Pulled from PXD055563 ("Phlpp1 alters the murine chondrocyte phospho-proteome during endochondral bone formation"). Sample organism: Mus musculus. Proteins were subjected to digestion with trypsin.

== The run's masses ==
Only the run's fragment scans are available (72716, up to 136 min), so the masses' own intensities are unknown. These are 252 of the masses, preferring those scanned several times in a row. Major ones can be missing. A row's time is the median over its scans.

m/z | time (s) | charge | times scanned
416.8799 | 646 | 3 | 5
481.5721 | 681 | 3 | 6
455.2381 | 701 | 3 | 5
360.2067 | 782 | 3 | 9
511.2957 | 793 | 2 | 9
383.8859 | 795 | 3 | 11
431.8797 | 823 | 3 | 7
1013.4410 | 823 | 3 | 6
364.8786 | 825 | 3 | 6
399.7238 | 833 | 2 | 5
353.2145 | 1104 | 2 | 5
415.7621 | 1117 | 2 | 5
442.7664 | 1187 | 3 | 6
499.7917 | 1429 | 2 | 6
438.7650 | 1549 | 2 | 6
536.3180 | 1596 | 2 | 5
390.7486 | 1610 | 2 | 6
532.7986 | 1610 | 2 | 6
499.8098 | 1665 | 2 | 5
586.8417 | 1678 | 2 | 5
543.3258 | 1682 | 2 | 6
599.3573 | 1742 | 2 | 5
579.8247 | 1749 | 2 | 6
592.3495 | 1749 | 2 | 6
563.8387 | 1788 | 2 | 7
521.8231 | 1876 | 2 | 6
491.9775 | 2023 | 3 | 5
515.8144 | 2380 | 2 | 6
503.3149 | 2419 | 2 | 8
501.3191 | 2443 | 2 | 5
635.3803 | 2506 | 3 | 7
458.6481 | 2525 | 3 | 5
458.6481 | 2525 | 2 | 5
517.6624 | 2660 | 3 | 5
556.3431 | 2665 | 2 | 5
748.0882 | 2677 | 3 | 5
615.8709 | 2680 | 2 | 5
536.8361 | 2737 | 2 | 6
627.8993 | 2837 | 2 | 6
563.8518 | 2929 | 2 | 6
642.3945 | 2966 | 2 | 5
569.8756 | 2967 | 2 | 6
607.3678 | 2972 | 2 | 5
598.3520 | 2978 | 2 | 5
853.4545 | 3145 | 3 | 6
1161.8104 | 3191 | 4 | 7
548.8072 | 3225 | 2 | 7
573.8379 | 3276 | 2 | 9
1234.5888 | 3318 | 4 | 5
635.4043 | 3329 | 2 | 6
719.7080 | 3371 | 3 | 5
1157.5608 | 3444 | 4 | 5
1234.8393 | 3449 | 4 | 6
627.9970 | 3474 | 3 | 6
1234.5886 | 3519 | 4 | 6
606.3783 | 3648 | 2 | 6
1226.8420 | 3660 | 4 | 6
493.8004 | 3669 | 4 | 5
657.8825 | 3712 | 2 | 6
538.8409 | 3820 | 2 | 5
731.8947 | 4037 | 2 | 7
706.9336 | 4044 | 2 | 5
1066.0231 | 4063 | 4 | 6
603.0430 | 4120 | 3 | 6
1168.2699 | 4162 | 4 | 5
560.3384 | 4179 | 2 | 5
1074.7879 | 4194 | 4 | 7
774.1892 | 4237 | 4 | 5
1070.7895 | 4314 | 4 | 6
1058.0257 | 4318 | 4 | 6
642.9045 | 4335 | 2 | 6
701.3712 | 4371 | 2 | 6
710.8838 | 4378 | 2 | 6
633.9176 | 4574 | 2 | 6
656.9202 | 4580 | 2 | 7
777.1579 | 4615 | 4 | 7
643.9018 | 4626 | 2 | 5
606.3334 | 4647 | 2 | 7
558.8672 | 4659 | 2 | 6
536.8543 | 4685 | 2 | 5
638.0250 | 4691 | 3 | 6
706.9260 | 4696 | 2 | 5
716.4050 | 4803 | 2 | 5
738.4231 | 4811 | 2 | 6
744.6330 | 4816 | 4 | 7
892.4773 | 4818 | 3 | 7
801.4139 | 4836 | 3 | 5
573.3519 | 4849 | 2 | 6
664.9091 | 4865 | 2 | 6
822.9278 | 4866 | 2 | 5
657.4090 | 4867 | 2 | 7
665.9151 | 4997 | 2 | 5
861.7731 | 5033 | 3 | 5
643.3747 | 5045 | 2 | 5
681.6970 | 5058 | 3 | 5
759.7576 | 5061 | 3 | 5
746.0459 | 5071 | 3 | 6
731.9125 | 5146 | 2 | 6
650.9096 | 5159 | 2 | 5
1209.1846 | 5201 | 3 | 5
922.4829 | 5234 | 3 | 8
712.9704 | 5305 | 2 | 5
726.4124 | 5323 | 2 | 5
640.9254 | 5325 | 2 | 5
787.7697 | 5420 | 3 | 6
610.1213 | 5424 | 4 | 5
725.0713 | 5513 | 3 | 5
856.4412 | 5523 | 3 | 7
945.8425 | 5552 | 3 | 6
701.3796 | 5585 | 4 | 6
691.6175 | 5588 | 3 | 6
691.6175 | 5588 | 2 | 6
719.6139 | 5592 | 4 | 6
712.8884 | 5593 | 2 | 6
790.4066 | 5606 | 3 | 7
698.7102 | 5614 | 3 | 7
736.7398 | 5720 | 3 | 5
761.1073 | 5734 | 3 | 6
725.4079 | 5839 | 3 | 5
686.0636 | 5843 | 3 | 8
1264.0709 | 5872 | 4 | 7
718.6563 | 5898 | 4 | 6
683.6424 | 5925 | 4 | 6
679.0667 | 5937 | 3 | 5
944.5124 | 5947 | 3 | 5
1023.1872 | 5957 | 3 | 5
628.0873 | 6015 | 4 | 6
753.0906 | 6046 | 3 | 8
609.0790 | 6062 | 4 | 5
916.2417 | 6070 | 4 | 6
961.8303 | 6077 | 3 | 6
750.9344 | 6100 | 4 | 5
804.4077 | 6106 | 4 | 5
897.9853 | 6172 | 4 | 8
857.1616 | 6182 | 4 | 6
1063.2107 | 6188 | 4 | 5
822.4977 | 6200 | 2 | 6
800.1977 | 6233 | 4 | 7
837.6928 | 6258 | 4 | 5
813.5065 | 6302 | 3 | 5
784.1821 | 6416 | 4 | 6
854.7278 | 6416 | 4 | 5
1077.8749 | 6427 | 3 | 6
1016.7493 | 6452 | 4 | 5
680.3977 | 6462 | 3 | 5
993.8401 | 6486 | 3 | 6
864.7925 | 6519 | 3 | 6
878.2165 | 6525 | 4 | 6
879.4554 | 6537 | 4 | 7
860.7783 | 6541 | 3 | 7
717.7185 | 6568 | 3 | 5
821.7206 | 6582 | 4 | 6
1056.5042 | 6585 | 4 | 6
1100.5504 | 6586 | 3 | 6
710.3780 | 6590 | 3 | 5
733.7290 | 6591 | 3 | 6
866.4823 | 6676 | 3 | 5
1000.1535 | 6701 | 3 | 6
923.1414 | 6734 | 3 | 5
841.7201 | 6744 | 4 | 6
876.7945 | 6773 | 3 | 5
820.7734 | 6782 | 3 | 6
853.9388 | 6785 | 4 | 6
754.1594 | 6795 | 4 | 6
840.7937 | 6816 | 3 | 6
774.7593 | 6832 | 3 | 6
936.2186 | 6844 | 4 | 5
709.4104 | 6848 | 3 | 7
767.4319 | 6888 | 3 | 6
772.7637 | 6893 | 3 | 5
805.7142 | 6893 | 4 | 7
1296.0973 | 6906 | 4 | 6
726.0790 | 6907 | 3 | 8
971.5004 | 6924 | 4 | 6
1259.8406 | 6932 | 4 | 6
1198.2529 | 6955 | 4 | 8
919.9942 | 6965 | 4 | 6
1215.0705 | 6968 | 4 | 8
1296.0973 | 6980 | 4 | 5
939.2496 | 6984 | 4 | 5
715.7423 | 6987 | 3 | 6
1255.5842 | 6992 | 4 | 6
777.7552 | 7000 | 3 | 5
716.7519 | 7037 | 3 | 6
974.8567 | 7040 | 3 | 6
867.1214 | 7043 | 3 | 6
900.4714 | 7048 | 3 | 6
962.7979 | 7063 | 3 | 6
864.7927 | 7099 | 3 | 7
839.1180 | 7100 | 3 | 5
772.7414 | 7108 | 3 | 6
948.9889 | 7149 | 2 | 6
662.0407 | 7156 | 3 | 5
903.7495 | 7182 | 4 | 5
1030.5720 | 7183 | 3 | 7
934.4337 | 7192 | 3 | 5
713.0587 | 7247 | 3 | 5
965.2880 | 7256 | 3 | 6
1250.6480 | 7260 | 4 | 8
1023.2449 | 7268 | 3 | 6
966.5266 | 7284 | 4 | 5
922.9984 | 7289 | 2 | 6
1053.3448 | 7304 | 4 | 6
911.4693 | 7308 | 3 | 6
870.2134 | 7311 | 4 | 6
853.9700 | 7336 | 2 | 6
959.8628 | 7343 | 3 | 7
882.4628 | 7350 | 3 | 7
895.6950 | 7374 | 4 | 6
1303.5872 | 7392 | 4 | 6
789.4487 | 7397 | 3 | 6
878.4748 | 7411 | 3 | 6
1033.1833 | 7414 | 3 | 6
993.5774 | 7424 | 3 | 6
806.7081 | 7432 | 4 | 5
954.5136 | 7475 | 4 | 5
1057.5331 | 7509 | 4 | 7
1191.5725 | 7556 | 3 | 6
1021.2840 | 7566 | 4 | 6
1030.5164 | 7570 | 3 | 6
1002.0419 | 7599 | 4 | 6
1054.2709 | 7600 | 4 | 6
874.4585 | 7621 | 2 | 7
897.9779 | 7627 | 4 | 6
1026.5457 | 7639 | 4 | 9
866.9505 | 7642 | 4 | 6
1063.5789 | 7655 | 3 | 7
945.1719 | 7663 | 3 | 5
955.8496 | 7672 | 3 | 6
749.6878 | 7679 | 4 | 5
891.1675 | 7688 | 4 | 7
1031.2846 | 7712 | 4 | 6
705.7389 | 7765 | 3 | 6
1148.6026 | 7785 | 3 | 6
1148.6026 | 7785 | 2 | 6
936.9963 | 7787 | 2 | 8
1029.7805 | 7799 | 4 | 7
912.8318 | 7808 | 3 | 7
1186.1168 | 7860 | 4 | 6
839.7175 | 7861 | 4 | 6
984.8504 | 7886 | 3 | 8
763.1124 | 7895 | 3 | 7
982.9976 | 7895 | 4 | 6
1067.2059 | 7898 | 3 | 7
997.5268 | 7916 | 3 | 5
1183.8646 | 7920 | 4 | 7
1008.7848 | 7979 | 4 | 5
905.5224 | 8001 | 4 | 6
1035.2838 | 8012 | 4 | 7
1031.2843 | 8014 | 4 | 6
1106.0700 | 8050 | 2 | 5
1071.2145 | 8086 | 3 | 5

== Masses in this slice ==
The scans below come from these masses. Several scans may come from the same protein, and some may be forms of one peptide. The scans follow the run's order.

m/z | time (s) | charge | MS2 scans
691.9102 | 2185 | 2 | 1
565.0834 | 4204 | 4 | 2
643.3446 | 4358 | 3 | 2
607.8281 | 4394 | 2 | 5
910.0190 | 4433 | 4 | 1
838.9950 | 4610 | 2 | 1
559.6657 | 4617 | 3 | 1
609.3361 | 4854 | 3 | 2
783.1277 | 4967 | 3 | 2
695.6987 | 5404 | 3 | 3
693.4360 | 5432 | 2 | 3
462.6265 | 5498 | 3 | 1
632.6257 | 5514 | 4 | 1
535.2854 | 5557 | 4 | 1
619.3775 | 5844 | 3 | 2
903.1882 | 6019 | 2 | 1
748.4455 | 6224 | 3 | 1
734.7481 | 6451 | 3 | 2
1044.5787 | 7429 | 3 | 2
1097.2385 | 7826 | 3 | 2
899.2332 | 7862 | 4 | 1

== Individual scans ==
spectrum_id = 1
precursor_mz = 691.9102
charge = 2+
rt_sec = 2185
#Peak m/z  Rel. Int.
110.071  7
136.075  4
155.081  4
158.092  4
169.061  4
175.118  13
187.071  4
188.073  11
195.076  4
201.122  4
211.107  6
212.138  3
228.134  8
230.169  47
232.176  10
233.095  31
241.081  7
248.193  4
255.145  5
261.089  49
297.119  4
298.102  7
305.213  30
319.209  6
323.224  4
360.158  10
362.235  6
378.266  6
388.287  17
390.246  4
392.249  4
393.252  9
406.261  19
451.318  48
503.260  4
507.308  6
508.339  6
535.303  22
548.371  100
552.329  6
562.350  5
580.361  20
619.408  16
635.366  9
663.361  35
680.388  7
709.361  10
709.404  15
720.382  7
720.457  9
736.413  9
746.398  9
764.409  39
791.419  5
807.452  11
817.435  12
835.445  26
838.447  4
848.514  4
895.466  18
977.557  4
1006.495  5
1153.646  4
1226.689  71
Annotated peaks: 451.318 y1; 548.371 y2; 619.408 y3; 720.457 y4; 848.514 y5; 977.557 y6; 406.261 b1; 535.303 b2; 663.361 b3; 764.409 b4; 835.445 b5; 746.398 b4-18; 817.435 b5-18; 378.266 a1; 507.308 a2; 635.366 a3; 736.413 a4; 807.452 a5; 305.213 tag ion
Best candidate: (+304.21)-TEQTAPK(+304.21)
Reliability: 99%
Runners-up: none
From: Protein disulfide-isomerase (P4hb, P09103)

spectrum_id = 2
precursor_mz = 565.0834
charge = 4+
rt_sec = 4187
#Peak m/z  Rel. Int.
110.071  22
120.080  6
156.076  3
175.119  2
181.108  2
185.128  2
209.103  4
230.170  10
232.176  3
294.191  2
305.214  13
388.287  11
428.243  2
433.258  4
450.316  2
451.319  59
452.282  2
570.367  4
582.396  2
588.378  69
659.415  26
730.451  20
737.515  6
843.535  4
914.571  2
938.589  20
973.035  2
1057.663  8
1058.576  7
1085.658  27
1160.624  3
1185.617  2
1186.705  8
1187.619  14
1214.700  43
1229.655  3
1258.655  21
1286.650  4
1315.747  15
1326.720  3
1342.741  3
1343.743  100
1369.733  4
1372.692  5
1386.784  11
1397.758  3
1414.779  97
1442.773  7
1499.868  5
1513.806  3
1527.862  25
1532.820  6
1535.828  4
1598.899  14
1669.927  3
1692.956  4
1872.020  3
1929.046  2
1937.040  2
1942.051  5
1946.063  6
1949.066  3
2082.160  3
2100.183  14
Annotated peaks: 451.319 y1; 588.378 y2; 659.415 y3; 730.451 y4; 843.535 y5; 914.571 y6; 737.515 b1; 938.589 b3; 1085.658 b4; 1214.700 b5; 1343.743 b6; 1414.779 b7; 1527.862 b8; 1598.899 b9; 1669.927 b10; 570.367 y2-18; 1326.720 b6-17; 1397.758 b7-17; 1057.663 a4; 1186.705 a5; 1315.747 a6; 1386.784 a7; 1499.868 a8; 181.108 int. AH-28; 185.128 int. AL; 209.103 int. AH; 110.071 H immonium; 120.080 F immonium; 305.214 tag ion
Best candidate: (+304.21)-K(+304.21)SNFEEALAAHK(+304.21)
Reliability: 99%
Runners-up: none
From: Protein disulfide-isomerase (P4hb, P09103)

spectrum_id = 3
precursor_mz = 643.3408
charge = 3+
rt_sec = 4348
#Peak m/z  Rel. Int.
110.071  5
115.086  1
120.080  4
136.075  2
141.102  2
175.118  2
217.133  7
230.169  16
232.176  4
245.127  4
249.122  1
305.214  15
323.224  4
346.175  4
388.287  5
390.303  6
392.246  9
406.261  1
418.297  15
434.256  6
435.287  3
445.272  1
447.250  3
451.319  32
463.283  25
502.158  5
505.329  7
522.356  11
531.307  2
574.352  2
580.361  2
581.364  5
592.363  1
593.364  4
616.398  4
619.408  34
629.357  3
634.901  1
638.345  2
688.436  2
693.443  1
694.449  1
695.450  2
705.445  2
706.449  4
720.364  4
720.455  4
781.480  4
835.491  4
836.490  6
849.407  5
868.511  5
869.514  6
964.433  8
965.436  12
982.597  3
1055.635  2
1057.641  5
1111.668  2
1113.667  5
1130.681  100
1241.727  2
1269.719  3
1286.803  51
Annotated peaks: 451.319 y1; 522.356 y2; 619.408 y3; 720.455 y4; 392.246 b1; 463.283 b2; 720.364 b4; 849.407 b5; 964.433 b6; 505.329 y2-17; 445.272 b2-18; 435.287 a2; 346.175 int. PFT; 502.158 int. PC(+57.02)ED; 120.080 F immonium; 305.214 tag ion
Best candidate: (+304.21)-SAPC(+57.02)EDPFTPAK(+304.21)
Reliability: 99%
Runners-up: none
From: Nuclear pore complex protein Nup153 (Nup153, E9Q3G8)

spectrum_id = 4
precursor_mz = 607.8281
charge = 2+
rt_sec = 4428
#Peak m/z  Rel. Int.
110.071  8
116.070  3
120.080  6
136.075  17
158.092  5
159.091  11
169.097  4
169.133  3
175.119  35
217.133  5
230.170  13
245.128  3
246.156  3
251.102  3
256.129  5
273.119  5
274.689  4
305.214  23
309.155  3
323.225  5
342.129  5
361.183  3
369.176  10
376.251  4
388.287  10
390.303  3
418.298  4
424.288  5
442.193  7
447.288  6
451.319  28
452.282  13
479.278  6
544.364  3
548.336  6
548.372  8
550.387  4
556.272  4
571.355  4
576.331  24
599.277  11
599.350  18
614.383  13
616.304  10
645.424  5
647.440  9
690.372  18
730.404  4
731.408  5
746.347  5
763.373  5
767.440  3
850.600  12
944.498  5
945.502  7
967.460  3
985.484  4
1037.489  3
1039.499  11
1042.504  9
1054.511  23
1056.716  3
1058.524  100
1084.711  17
Annotated peaks: 175.119 y1; 361.183 y3; 616.304 y6; 763.373 y7; 452.282 b1; 599.350 b2; 767.440 b4; 158.092 y1-17; 273.119 y2-17; 599.277 y6-17; 746.347 y7-17; 424.288 a1; 571.355 a2; 256.129 int. PAS; 442.193 int. PASAD; 120.080 F immonium; 305.214 tag ion
Best candidate: (+304.21)-FFPASADR
Reliability: 99%
Runners-up: none
From: Protein disulfide-isomerase (P4hb, P09103)

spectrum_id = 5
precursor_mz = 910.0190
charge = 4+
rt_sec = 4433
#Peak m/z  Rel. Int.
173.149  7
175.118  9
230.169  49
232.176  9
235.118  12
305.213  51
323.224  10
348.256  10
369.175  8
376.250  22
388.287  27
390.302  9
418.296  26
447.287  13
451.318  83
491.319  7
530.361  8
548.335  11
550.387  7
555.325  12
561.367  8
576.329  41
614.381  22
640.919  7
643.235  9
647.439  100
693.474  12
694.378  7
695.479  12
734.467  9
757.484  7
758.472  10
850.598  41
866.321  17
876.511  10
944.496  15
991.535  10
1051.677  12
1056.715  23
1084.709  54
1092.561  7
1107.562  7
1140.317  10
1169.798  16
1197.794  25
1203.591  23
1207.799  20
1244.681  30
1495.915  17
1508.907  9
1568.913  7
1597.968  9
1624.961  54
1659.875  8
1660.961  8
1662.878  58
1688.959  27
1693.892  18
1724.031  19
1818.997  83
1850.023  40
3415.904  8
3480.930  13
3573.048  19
Annotated peaks: 451.318 y1; 550.387 y2; 647.439 y3; 1207.799 y5; 1508.907 y7; 1850.023 y10; 418.296 b1; 850.598 b2; 1084.709 b4; 1197.794 b5; 1688.959 b9; 757.484 y4-18; 758.472 y4-17; 1495.915 b8-64; 1624.961 b9-64; 1724.031 b10-64; 390.302 a1; 1056.715 a4; 1169.798 a5; 1660.961 a9; 643.235 int. PEDWD; 305.213 tag ion
Best candidate: (+304.21)-IK(+304.21)PHLM(+15.99)SQEVPEDWDK(+304.21)QPVK(+304.21)
Reliability: 99%
Runners-up: none
From: Protein disulfide-isomerase (P4hb, P09103)

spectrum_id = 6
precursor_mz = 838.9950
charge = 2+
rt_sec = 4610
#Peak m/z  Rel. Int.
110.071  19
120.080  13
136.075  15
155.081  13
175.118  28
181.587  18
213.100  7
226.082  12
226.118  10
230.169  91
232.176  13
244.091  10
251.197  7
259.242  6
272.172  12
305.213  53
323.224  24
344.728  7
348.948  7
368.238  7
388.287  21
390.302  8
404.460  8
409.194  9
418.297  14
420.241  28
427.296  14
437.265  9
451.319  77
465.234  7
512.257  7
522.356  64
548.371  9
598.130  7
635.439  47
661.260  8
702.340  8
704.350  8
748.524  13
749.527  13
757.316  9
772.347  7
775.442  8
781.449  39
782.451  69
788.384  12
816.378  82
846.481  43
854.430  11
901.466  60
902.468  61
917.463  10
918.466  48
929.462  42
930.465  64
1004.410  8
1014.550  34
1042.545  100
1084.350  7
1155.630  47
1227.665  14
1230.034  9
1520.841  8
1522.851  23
Annotated peaks: 451.319 y1; 522.356 y2; 635.439 y3; 748.524 y4; 420.241 b1; 702.340 b3; 816.378 b4; 929.462 b5; 465.234 b5^2+; 1042.545 b6; 1155.630 b7; 788.384 a4; 901.466 a5; 1014.550 a6; 110.071 H immonium; 305.213 tag ion; 902.468 a5 isotope
Best candidate: (+304.21)-DH(+15.99)ENIIIAK(+304.21)
Reliability: 75%
Runners-up: none
From: Protein disulfide-isomerase (P4hb, P09103), if the peptide is right

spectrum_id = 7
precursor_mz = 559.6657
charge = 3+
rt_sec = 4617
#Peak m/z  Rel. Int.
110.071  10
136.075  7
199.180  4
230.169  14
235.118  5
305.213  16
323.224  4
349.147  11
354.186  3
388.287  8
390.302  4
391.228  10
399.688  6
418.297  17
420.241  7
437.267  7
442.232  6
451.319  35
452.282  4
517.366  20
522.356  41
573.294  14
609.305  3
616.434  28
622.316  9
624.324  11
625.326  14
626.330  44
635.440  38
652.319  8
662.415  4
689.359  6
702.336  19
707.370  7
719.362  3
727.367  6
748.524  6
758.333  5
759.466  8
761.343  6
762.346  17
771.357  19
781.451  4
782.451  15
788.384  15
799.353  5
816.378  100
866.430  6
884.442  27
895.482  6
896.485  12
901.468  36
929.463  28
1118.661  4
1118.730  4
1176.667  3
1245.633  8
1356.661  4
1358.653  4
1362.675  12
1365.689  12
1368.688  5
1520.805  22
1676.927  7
Annotated peaks: 451.319 y1; 522.356 y2; 635.440 y3; 748.524 y4; 420.241 b1; 573.294 b2; 702.336 b3; 816.378 b4; 929.463 b5; 799.353 b4-17; 399.688 b4-18^2+; 788.384 a4; 901.468 a5; 110.071 H immonium; 305.213 tag ion
Best candidate: (+304.21)-DH(+15.99)ENIIIAK(+304.21)
Reliability: 90%
Runners-up: none
From: Protein disulfide-isomerase (P4hb, P09103)

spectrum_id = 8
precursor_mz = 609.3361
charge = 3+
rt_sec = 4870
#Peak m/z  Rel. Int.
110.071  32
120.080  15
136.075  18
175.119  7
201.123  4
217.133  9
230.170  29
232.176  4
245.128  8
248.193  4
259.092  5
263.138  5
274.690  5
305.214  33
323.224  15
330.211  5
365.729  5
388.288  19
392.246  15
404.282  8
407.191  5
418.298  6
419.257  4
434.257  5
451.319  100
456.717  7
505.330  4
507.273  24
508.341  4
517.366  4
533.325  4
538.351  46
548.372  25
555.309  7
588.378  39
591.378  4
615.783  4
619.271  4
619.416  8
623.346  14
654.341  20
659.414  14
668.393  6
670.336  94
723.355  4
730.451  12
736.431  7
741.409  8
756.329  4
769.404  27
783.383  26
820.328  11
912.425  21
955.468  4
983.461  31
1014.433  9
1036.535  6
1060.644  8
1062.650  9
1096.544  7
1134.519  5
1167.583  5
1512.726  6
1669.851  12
Relative to scan 2, the neutral mass is about 431.32 Da lighter. The peaks in common include that scan's y1, y2, y3 and y4. Shifted by that mass: scan 2's b3 to 507.273 (b2 here), b4 to 654.341 (b3 here), b5 to 783.383 (b4 here), b6 to 912.425 (b5 here), b7 to 983.461 (b6 here).
Annotated peaks: 451.319 y1; 588.378 y2; 659.414 y3; 330.211 y3^2+; 730.451 y4; 365.729 y4^2+; 392.246 b1; 507.273 b2; 654.341 b3; 783.383 b4; 912.425 b5; 983.461 b6; 1096.544 b7; 1167.583 b8; 955.468 a6; 259.092 int. EE; 110.071 H immonium; 120.080 F immonium; 305.214 tag ion
Best candidate: (+304.21)-SN(+0.98)FEEALAAHK(+304.21)
Reliability: 99%
Runners-up: none
From: Protein disulfide-isomerase (P4hb, P09103)

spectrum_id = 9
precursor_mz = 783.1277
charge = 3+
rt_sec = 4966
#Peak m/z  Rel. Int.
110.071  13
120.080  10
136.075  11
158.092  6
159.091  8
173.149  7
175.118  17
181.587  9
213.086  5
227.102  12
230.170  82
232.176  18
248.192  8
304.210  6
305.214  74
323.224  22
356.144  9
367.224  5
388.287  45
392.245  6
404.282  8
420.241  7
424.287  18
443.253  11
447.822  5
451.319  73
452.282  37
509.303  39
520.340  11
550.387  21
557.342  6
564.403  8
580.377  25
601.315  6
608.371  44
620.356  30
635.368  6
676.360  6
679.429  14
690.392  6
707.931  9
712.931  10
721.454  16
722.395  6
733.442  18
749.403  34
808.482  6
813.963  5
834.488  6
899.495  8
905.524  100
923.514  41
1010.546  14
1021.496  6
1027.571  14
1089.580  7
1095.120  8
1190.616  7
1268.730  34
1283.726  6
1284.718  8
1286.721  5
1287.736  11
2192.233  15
Annotated peaks: 451.319 y1; 550.387 y2; 679.429 y3; 905.524 y5; 712.931 y7^2+; 813.963 y9^2+; 452.282 b1; 509.303 b2; 608.371 b3; 721.454 b4; 808.482 b5; 923.514 b6; 1010.546 b7; 899.495 b11^2+; 424.287 a1; 580.377 a3; 227.102 int. PE; 356.144 int. PEE; 520.340 int. SK(+304.21); 635.368 int. DSK(+304.21); 722.395 int. SDSK(+304.21); 120.080 F immonium; 305.214 tag ion
Best candidate: (+304.21)-FGVLSDSK(+304.21)PEEVK(+304.21)
Reliability: 99%
Runners-up: none
From: Nuclear pore complex protein Nup153 (Nup153, E9Q3G8)

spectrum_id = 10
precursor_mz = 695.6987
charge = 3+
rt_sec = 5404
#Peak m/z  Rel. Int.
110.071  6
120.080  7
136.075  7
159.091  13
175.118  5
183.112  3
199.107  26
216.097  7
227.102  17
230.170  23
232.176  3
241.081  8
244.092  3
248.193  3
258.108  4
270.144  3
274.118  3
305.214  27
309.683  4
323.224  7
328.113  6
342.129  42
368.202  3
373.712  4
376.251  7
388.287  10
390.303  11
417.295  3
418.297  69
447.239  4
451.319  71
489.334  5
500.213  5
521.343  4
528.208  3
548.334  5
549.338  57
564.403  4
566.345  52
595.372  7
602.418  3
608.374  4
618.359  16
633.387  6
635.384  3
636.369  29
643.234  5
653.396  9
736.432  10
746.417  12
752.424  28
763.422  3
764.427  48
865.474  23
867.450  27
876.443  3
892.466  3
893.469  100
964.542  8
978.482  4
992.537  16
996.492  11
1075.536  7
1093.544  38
Annotated peaks: 451.319 y1; 566.345 y2; 752.424 y3; 867.450 y4; 996.492 y5; 1093.544 y6; 418.297 b1; 549.338 b2; 636.369 b3; 764.427 b4; 893.469 b5; 992.537 b6; 548.334 y2-18; 368.202 y3-17^2+; 978.482 y5-18; 1075.536 y6-18; 618.359 b3-18; 746.417 b4-18; 876.443 b5-17; 390.303 a1; 521.343 a2; 608.374 a3; 736.432 a4; 865.474 a5; 964.542 a6; 199.107 int. PE-28; 216.097 int. SQ; 227.102 int. PE; 258.108 int. QE; 342.129 int. PED; 528.208 int. PEDW; 643.234 int. PEDWD; 159.091 W immonium; 305.214 tag ion
Best candidate: (+304.21)-LMSQEVPEDWDK(+304.21)
Reliability: 99%
Runners-up: none
From: Protein disulfide-isomerase (P4hb, P09103)

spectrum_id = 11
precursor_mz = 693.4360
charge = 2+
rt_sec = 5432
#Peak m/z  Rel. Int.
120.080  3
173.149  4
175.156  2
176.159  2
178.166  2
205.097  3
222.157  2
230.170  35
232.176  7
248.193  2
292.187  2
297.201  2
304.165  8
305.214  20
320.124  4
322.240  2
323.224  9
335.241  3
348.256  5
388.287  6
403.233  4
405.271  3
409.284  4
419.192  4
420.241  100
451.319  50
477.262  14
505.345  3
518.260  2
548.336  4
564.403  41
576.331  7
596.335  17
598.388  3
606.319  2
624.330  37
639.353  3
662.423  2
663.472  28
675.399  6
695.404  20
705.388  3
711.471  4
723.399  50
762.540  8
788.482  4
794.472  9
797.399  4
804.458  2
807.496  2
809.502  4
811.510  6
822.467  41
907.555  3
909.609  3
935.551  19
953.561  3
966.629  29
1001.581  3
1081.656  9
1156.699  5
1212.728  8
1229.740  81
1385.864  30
Annotated peaks: 451.319 y1; 598.388 y2; 711.471 y3; 909.609 y5; 966.629 y6; 420.241 b1; 477.262 b2; 576.331 b3; 675.399 b4; 788.482 b5; 935.551 b6; 548.336 a3; 907.555 a6; 1385.864 prec; 120.080 F immonium; 305.214 tag ion
Best candidate: (+304.21)-DGVVLFK(+304.21)
Reliability: 99%
Runners-up: none
From: Protein disulfide-isomerase (P4hb, P09103)

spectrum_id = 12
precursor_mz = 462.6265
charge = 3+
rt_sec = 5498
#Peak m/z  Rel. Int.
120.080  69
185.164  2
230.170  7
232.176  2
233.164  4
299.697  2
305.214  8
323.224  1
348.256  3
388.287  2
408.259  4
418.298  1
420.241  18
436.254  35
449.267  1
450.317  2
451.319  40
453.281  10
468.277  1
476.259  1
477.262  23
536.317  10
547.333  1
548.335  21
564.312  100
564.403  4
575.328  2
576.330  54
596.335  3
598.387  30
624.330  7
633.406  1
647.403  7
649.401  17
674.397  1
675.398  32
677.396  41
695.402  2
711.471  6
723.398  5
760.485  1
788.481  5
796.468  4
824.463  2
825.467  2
The same neutral mass as scan 11, at another charge. The peaks in common include scan 11's b1, b2, b3, b4, b5, y1, y2 and y3.
Annotated peaks: 451.319 y1; 598.387 y2; 299.697 y2^2+; 711.471 y3; 420.241 b1; 477.262 b2; 576.330 b3; 675.398 b4; 788.481 b5; 449.267 a2; 548.335 a3; 647.403 a4; 760.485 a5; 120.080 F immonium; 305.214 tag ion
Best candidate: (+304.21)-DGVVLFK(+304.21)
Reliability: 99%
Runners-up: none
From: Protein disulfide-isomerase (P4hb, P09103)

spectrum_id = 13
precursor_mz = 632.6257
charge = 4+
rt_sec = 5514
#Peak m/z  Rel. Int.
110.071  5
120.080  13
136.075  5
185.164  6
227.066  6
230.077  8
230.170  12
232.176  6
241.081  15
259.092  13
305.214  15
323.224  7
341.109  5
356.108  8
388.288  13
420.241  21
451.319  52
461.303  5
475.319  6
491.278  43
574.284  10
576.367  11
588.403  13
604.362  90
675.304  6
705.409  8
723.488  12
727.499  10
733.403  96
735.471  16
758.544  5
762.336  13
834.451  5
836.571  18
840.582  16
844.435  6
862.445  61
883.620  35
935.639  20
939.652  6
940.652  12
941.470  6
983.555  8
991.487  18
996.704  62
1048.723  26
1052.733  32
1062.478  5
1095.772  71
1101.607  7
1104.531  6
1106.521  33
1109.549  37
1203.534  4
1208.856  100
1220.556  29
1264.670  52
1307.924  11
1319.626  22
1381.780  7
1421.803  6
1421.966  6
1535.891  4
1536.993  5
Annotated peaks: 451.319 y1; 883.620 y2; 996.704 y3; 1095.772 y4; 1208.856 y5; 1307.924 y6; 1421.966 y7; 1536.993 y8; 420.241 b1; 491.278 b2; 604.362 b3; 733.403 b4; 862.445 b5; 991.487 b6; 1106.521 b7; 1220.556 b8; 1319.626 b9; 844.435 b5-18; 1203.534 b8-17; 576.367 a3; 705.409 a4; 834.451 a5; 230.077 int. DN; 241.081 int. EE-18; 259.092 int. EE; 758.544 int. LVLK(+304.21); 305.214 tag ion
Best candidate: (+304.21)-DALEEEDNVLVLK(+304.21)K(+304.21)
Reliability: 99%
Runners-up: none
From: Protein disulfide-isomerase (P4hb, P09103)

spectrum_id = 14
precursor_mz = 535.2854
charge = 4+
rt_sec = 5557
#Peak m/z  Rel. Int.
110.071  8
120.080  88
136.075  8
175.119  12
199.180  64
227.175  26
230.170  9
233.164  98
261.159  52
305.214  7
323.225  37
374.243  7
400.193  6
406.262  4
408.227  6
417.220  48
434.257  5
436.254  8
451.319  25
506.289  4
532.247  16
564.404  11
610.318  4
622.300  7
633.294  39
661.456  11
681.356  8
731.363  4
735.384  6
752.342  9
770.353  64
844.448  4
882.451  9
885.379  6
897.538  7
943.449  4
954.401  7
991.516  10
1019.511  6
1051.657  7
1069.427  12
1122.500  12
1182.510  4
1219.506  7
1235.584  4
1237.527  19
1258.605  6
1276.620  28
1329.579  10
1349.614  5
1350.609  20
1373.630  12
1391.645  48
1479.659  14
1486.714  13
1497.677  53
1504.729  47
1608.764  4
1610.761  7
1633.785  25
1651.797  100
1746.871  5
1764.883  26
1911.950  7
Annotated peaks: 175.119 y1; 417.220 y3; 532.247 y4; 633.294 y5; 770.353 y6; 885.379 y7; 400.193 y3-17; 752.342 y6-18; 954.401 y8-18; 1069.427 y9-18; 1182.510 y10-18; 1329.579 y11-18; 374.243 int. LFI; 408.227 int. FIF; 110.071 H immonium; 120.080 F immonium; 305.214 tag ion
Best candidate: (+304.21)-ILFIFIDSDHTDNQR
Reliability: 90%
Runners-up: none
From: Protein disulfide-isomerase (P4hb, P09103)

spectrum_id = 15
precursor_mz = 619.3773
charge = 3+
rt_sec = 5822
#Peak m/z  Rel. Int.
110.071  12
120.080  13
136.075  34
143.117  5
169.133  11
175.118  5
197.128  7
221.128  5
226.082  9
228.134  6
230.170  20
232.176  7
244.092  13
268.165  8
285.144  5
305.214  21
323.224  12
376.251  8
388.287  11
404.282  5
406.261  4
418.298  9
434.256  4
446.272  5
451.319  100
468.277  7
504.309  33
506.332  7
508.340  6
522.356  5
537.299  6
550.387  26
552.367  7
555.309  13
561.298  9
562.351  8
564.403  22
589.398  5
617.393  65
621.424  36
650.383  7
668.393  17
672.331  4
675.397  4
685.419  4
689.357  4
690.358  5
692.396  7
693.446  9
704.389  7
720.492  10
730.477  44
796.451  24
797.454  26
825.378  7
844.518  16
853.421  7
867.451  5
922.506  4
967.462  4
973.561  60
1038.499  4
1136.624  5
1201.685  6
Annotated peaks: 451.319 y1; 550.387 y2; 621.424 y3; 720.492 y4; 376.251 b1; 504.309 b2; 617.393 b3; 730.477 b4; 844.518 b5; 973.561 b6; 1136.624 b7; 555.309 y7-17^2+; 668.393 y9-17^2+; 589.398 a3; 226.082 int. NE-18; 228.134 int. LN; 244.092 int. NE; 136.075 Y immonium; 305.214 tag ion
Best candidate: (+304.21)-AQLLNEYVAVK(+304.21)
Reliability: 99%
Runners-up: none
From: Activin receptor type-2A (Acvr2a, P27038)

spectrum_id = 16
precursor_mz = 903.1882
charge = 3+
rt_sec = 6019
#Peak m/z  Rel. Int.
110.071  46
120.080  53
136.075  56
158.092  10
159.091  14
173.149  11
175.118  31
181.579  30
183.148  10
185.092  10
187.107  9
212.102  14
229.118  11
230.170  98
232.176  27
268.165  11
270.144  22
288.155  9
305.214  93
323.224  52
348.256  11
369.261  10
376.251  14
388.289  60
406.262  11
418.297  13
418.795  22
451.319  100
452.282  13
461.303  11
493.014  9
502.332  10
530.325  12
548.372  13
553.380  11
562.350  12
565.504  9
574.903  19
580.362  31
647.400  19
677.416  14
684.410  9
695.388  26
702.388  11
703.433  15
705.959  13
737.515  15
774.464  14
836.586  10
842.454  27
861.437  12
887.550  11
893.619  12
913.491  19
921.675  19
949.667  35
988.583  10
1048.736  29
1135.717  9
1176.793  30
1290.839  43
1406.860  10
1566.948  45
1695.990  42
Annotated peaks: 451.319 y1; 580.362 y2; 695.388 y3; 842.454 y4; 913.491 y5; 737.515 b1; 369.261 b1^2+; 836.586 b2; 418.795 b2^2+; 949.667 b3; 1048.736 b4; 553.380 b5^2+; 1176.793 b6; 1290.839 b7; 1566.948 b9; 1695.990 b10; 562.350 y2-18; 921.675 a3; 120.080 F immonium; 305.214 tag ion
Best candidate: (+304.21)-K(+304.21)VLVGANFEEVAFDEK(+304.21)
Reliability: 99%
Runners-up: none
From: Protein disulfide-isomerase (P4hb, P09103)

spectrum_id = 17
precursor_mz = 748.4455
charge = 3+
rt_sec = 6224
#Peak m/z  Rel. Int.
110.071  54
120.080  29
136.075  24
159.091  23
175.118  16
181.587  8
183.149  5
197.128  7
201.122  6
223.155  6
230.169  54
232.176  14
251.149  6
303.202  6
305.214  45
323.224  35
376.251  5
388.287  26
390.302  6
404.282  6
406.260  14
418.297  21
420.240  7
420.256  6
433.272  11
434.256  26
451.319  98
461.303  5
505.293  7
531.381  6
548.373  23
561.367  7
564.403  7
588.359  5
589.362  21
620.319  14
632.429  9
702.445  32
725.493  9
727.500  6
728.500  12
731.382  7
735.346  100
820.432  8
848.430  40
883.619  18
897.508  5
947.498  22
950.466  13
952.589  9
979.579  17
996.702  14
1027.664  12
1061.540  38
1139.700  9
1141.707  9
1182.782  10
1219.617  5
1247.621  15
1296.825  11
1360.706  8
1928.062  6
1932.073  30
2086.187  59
Annotated peaks: 451.319 y1; 883.619 y2; 996.702 y3; 1182.782 y4; 1296.825 y5; 434.256 b1; 505.293 b2; 620.319 b3; 735.346 b4; 848.430 b5; 947.498 b6; 1061.540 b7; 1247.621 b8; 1360.706 b9; 406.260 a1; 820.432 a5; 1219.617 a8; 159.091 W immonium; 305.214 tag ion
Best candidate: (+304.21)-EADDIVNWLK(+304.21)K(+304.21)
Reliability: 99%
Runners-up: none
From: Protein disulfide-isomerase (P4hb, P09103)

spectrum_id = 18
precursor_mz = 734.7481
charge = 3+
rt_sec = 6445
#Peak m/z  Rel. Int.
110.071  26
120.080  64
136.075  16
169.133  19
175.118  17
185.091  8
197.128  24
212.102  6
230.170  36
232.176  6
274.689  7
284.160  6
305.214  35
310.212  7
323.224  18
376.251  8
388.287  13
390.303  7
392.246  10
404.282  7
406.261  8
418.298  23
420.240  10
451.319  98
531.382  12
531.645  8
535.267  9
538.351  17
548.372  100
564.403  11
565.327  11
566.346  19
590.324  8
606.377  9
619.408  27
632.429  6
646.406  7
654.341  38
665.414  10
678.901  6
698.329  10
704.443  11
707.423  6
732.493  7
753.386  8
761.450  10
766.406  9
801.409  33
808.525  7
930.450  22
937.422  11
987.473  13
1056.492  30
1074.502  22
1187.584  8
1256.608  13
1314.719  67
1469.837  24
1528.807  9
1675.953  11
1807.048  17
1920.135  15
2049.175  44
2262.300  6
Annotated peaks: 451.319 y1; 548.372 y2; 274.689 y2^2+; 619.408 y3; 732.493 y4; 392.246 b1; 654.341 b3; 801.409 b4; 930.450 b5; 987.473 b6; 1074.502 b7; 1187.584 b8; 1056.492 b7-18; 1256.608 b9-18; 169.133 int. PV-28; 185.091 int. SP; 197.128 int. PV; 284.160 int. SPV; 310.212 int. PVI; 120.080 F immonium; 305.214 tag ion
Best candidate: (+304.21)-SFDFEGSLSPVIAPK(+304.21)
Reliability: 99%
Runners-up: none
From: Anaphase-promoting complex subunit 1 (Anapc1, P53995)

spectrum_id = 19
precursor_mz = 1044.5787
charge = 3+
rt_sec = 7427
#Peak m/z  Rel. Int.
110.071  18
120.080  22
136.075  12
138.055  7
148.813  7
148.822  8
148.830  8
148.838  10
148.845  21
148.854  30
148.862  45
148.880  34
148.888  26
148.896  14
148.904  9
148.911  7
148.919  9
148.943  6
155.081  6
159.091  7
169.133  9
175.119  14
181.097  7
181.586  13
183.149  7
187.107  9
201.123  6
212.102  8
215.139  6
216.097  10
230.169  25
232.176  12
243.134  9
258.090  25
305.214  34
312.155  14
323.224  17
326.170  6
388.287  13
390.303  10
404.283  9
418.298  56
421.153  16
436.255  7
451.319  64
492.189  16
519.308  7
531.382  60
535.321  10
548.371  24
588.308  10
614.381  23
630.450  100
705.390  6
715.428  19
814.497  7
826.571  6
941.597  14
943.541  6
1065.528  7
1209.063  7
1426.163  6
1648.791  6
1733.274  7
Annotated peaks: 451.319 y1; 614.381 y2; 715.428 y3; 814.497 y4; 943.541 y5; 418.298 b1; 531.382 b2; 630.450 b3; 826.571 b5; 941.597 b6; 390.303 a1; 312.155 int. PVD; 421.153 int. PC(+57.02)Y; 492.189 int. PC(+57.02)YA; 136.075 Y immonium; 305.214 tag ion
Best candidate: (+304.21)-LLVPVDVDTNTPC(+57.02)YALIEVTYK(+304.21)
Reliability: 90%
Runners-up: none
From: Anaphase-promoting complex subunit 1 (Anapc1, P53995)

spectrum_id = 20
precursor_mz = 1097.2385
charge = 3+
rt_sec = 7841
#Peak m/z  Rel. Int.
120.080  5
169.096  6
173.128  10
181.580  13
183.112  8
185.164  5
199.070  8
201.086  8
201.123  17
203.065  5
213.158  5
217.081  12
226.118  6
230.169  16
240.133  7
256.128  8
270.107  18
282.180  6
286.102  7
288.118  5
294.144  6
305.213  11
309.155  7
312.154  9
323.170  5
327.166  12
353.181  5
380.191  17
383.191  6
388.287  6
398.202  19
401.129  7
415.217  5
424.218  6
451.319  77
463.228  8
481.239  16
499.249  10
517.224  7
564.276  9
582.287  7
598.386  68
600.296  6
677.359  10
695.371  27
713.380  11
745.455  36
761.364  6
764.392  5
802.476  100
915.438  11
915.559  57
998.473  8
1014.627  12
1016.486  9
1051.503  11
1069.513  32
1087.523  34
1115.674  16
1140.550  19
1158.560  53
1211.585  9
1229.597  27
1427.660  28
Annotated peaks: 451.319 y1; 598.386 y2; 745.455 y3; 802.476 y4; 915.559 y5; 1014.627 y6; 1115.674 y7; 256.128 b3; 327.166 b4; 398.202 b5; 499.249 b6; 600.296 b7; 713.380 b8; 915.438 b10; 1016.486 b11; 1087.523 b12; 1158.560 b13; 1229.597 b14; 309.155 b4-18; 380.191 b5-18; 481.239 b6-18; 582.287 b7-18; 695.371 b8-18; 998.473 b11-18; 1069.513 b12-18; 1140.550 b13-18; 1211.585 b14-18; 1427.660 b16-18; 169.096 int. PA; 173.128 int. LS-28; 183.112 int. LS-18; 185.164 int. LV-28; 199.070 int. DT-18; 201.086 int. AE; 201.123 int. LS; 203.065 int. SD; 213.158 int. LV; 217.081 int. DT; 226.118 int. GPA; 240.133 int. PAA; 270.107 int. DTA-18; 288.118 int. DTA; 415.217 int. SLVD; 120.080 F immonium; 305.213 tag ion
Best candidate: TGPAATTLSDTAAAESLVDSSEVTVIGFFK(+304.21)
Reliability: 99%
Runners-up: none
From: Protein disulfide-isomerase (P4hb, P09103)

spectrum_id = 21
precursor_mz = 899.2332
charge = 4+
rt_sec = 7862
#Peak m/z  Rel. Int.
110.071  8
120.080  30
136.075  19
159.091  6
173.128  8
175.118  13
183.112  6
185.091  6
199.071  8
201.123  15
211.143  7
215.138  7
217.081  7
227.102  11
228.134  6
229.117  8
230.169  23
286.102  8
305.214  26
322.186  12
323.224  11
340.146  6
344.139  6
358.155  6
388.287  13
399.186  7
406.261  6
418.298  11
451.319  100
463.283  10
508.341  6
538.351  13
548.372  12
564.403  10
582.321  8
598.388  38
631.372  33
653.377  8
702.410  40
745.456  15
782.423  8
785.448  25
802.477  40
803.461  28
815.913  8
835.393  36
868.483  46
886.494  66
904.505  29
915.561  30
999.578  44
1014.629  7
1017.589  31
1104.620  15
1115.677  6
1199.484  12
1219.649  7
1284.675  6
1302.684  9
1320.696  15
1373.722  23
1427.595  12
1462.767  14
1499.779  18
Compared with scan 20, the neutral mass is about 304.21 Da heavier. The peaks in common include scan 20's y1, y2, y3, y4, y5, y6 and y7. Moved by the same mass: scan 20's b4 to 631.372, b5 to 702.410, b6 to 803.461, b7 to 904.505, b8 to 1017.589.
Annotated peaks: 451.319 y1; 598.388 y2; 745.456 y3; 802.477 y4; 915.561 y5; 1014.629 y6; 1115.677 y7; 406.261 b1; 463.283 b2; 631.372 b4; 702.410 b5; 803.461 b6; 904.505 b7; 1017.589 b8; 1104.620 b9; 1219.649 b10; 1320.696 b11; 1462.767 b13; 785.448 b6-18; 886.494 b7-18; 999.578 b8-18; 1302.684 b11-18; 1373.722 b12-18; 173.128 int. LS-28; 183.112 int. LS-18; 199.071 int. DT-18; 201.123 int. LS; 215.138 int. TL; 217.081 int. DT; 229.117 int. EV; 120.080 F immonium; 305.214 tag ion
Best candidate: (+304.21)-TGPAATTLSDTAAAESLVDSSEVTVIGFFK(+304.21)
Reliability: 99%
Runners-up: none
From: Protein disulfide-isomerase (P4hb, P09103)

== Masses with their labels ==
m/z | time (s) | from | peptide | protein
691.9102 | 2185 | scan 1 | (+304.21)-TEQTAPK(+304.21) | P4hb
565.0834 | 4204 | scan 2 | (+304.21)-K(+304.21)SNFEEALAAHK(+304.21) | P4hb
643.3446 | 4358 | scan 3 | (+304.21)-SAPC(+57.02)EDPFTPAK(+304.21) | Nup153
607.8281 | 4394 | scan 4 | (+304.21)-FFPASADR | P4hb
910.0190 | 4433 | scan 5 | (+304.21)-IK(+304.21)PHLM(+15.99)SQEVPEDWDK(+304.21)QPVK(+304.21) | P4hb
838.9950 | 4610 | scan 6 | (+304.21)-DH(+15.99)ENIIIAK(+304.21) (uncertain) | P4hb, if the peptide is right
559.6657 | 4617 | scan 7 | (+304.21)-DH(+15.99)ENIIIAK(+304.21) | P4hb
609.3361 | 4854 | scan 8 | (+304.21)-SN(+0.98)FEEALAAHK(+304.21) | P4hb
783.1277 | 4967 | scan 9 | (+304.21)-FGVLSDSK(+304.21)PEEVK(+304.21) | Nup153
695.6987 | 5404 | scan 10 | (+304.21)-LMSQEVPEDWDK(+304.21) | P4hb
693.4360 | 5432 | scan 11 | (+304.21)-DGVVLFK(+304.21) | P4hb
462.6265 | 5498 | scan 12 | (+304.21)-DGVVLFK(+304.21) | P4hb
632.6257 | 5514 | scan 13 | (+304.21)-DALEEEDNVLVLK(+304.21)K(+304.21) | P4hb
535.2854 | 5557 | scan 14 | (+304.21)-ILFIFIDSDHTDNQR | P4hb
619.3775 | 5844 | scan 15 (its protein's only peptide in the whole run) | (+304.21)-AQLLNEYVAVK(+304.21) | Acvr2a (rests on one peptide)
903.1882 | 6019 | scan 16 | (+304.21)-K(+304.21)VLVGANFEEVAFDEK(+304.21) | P4hb
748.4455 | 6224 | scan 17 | (+304.21)-EADDIVNWLK(+304.21)K(+304.21) | P4hb
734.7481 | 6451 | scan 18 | (+304.21)-SFDFEGSLSPVIAPK(+304.21) | Anapc1
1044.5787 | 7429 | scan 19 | (+304.21)-LLVPVDVDTNTPC(+57.02)YALIEVTYK(+304.21) | Anapc1
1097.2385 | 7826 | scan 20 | TGPAATTLSDTAAAESLVDSSEVTVIGFFK(+304.21) | P4hb
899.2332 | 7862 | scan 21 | (+304.21)-TGPAATTLSDTAAAESLVDSSEVTVIGFFK(+304.21) | P4hb

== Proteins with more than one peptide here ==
- Scans 1, 2, 4, 5, 7, 8, 10, 11, 12, 13, 14, 16, 17, 20 and 21: 13 peptides of Protein disulfide-isomerase (P4hb, P09103). These scans cover residues 20-44, 123-133, 135-164, 203-209, 243-249, 288-302, 353-387, 418-426 and 447-454 of its 509 residues. Scan 6 may belong here too.
- Scans 3 and 9: 2 peptides of Nuclear pore complex protein Nup153 (Nup153, E9Q3G8). These scans cover residues 586-597 and 950-962 of its 1462 residues.
- Scans 18 and 19: 2 peptides of Anaphase-promoting complex subunit 1 (Anapc1, P53995). These scans cover residues 680-694 and 1618-1639 of its 1944 residues.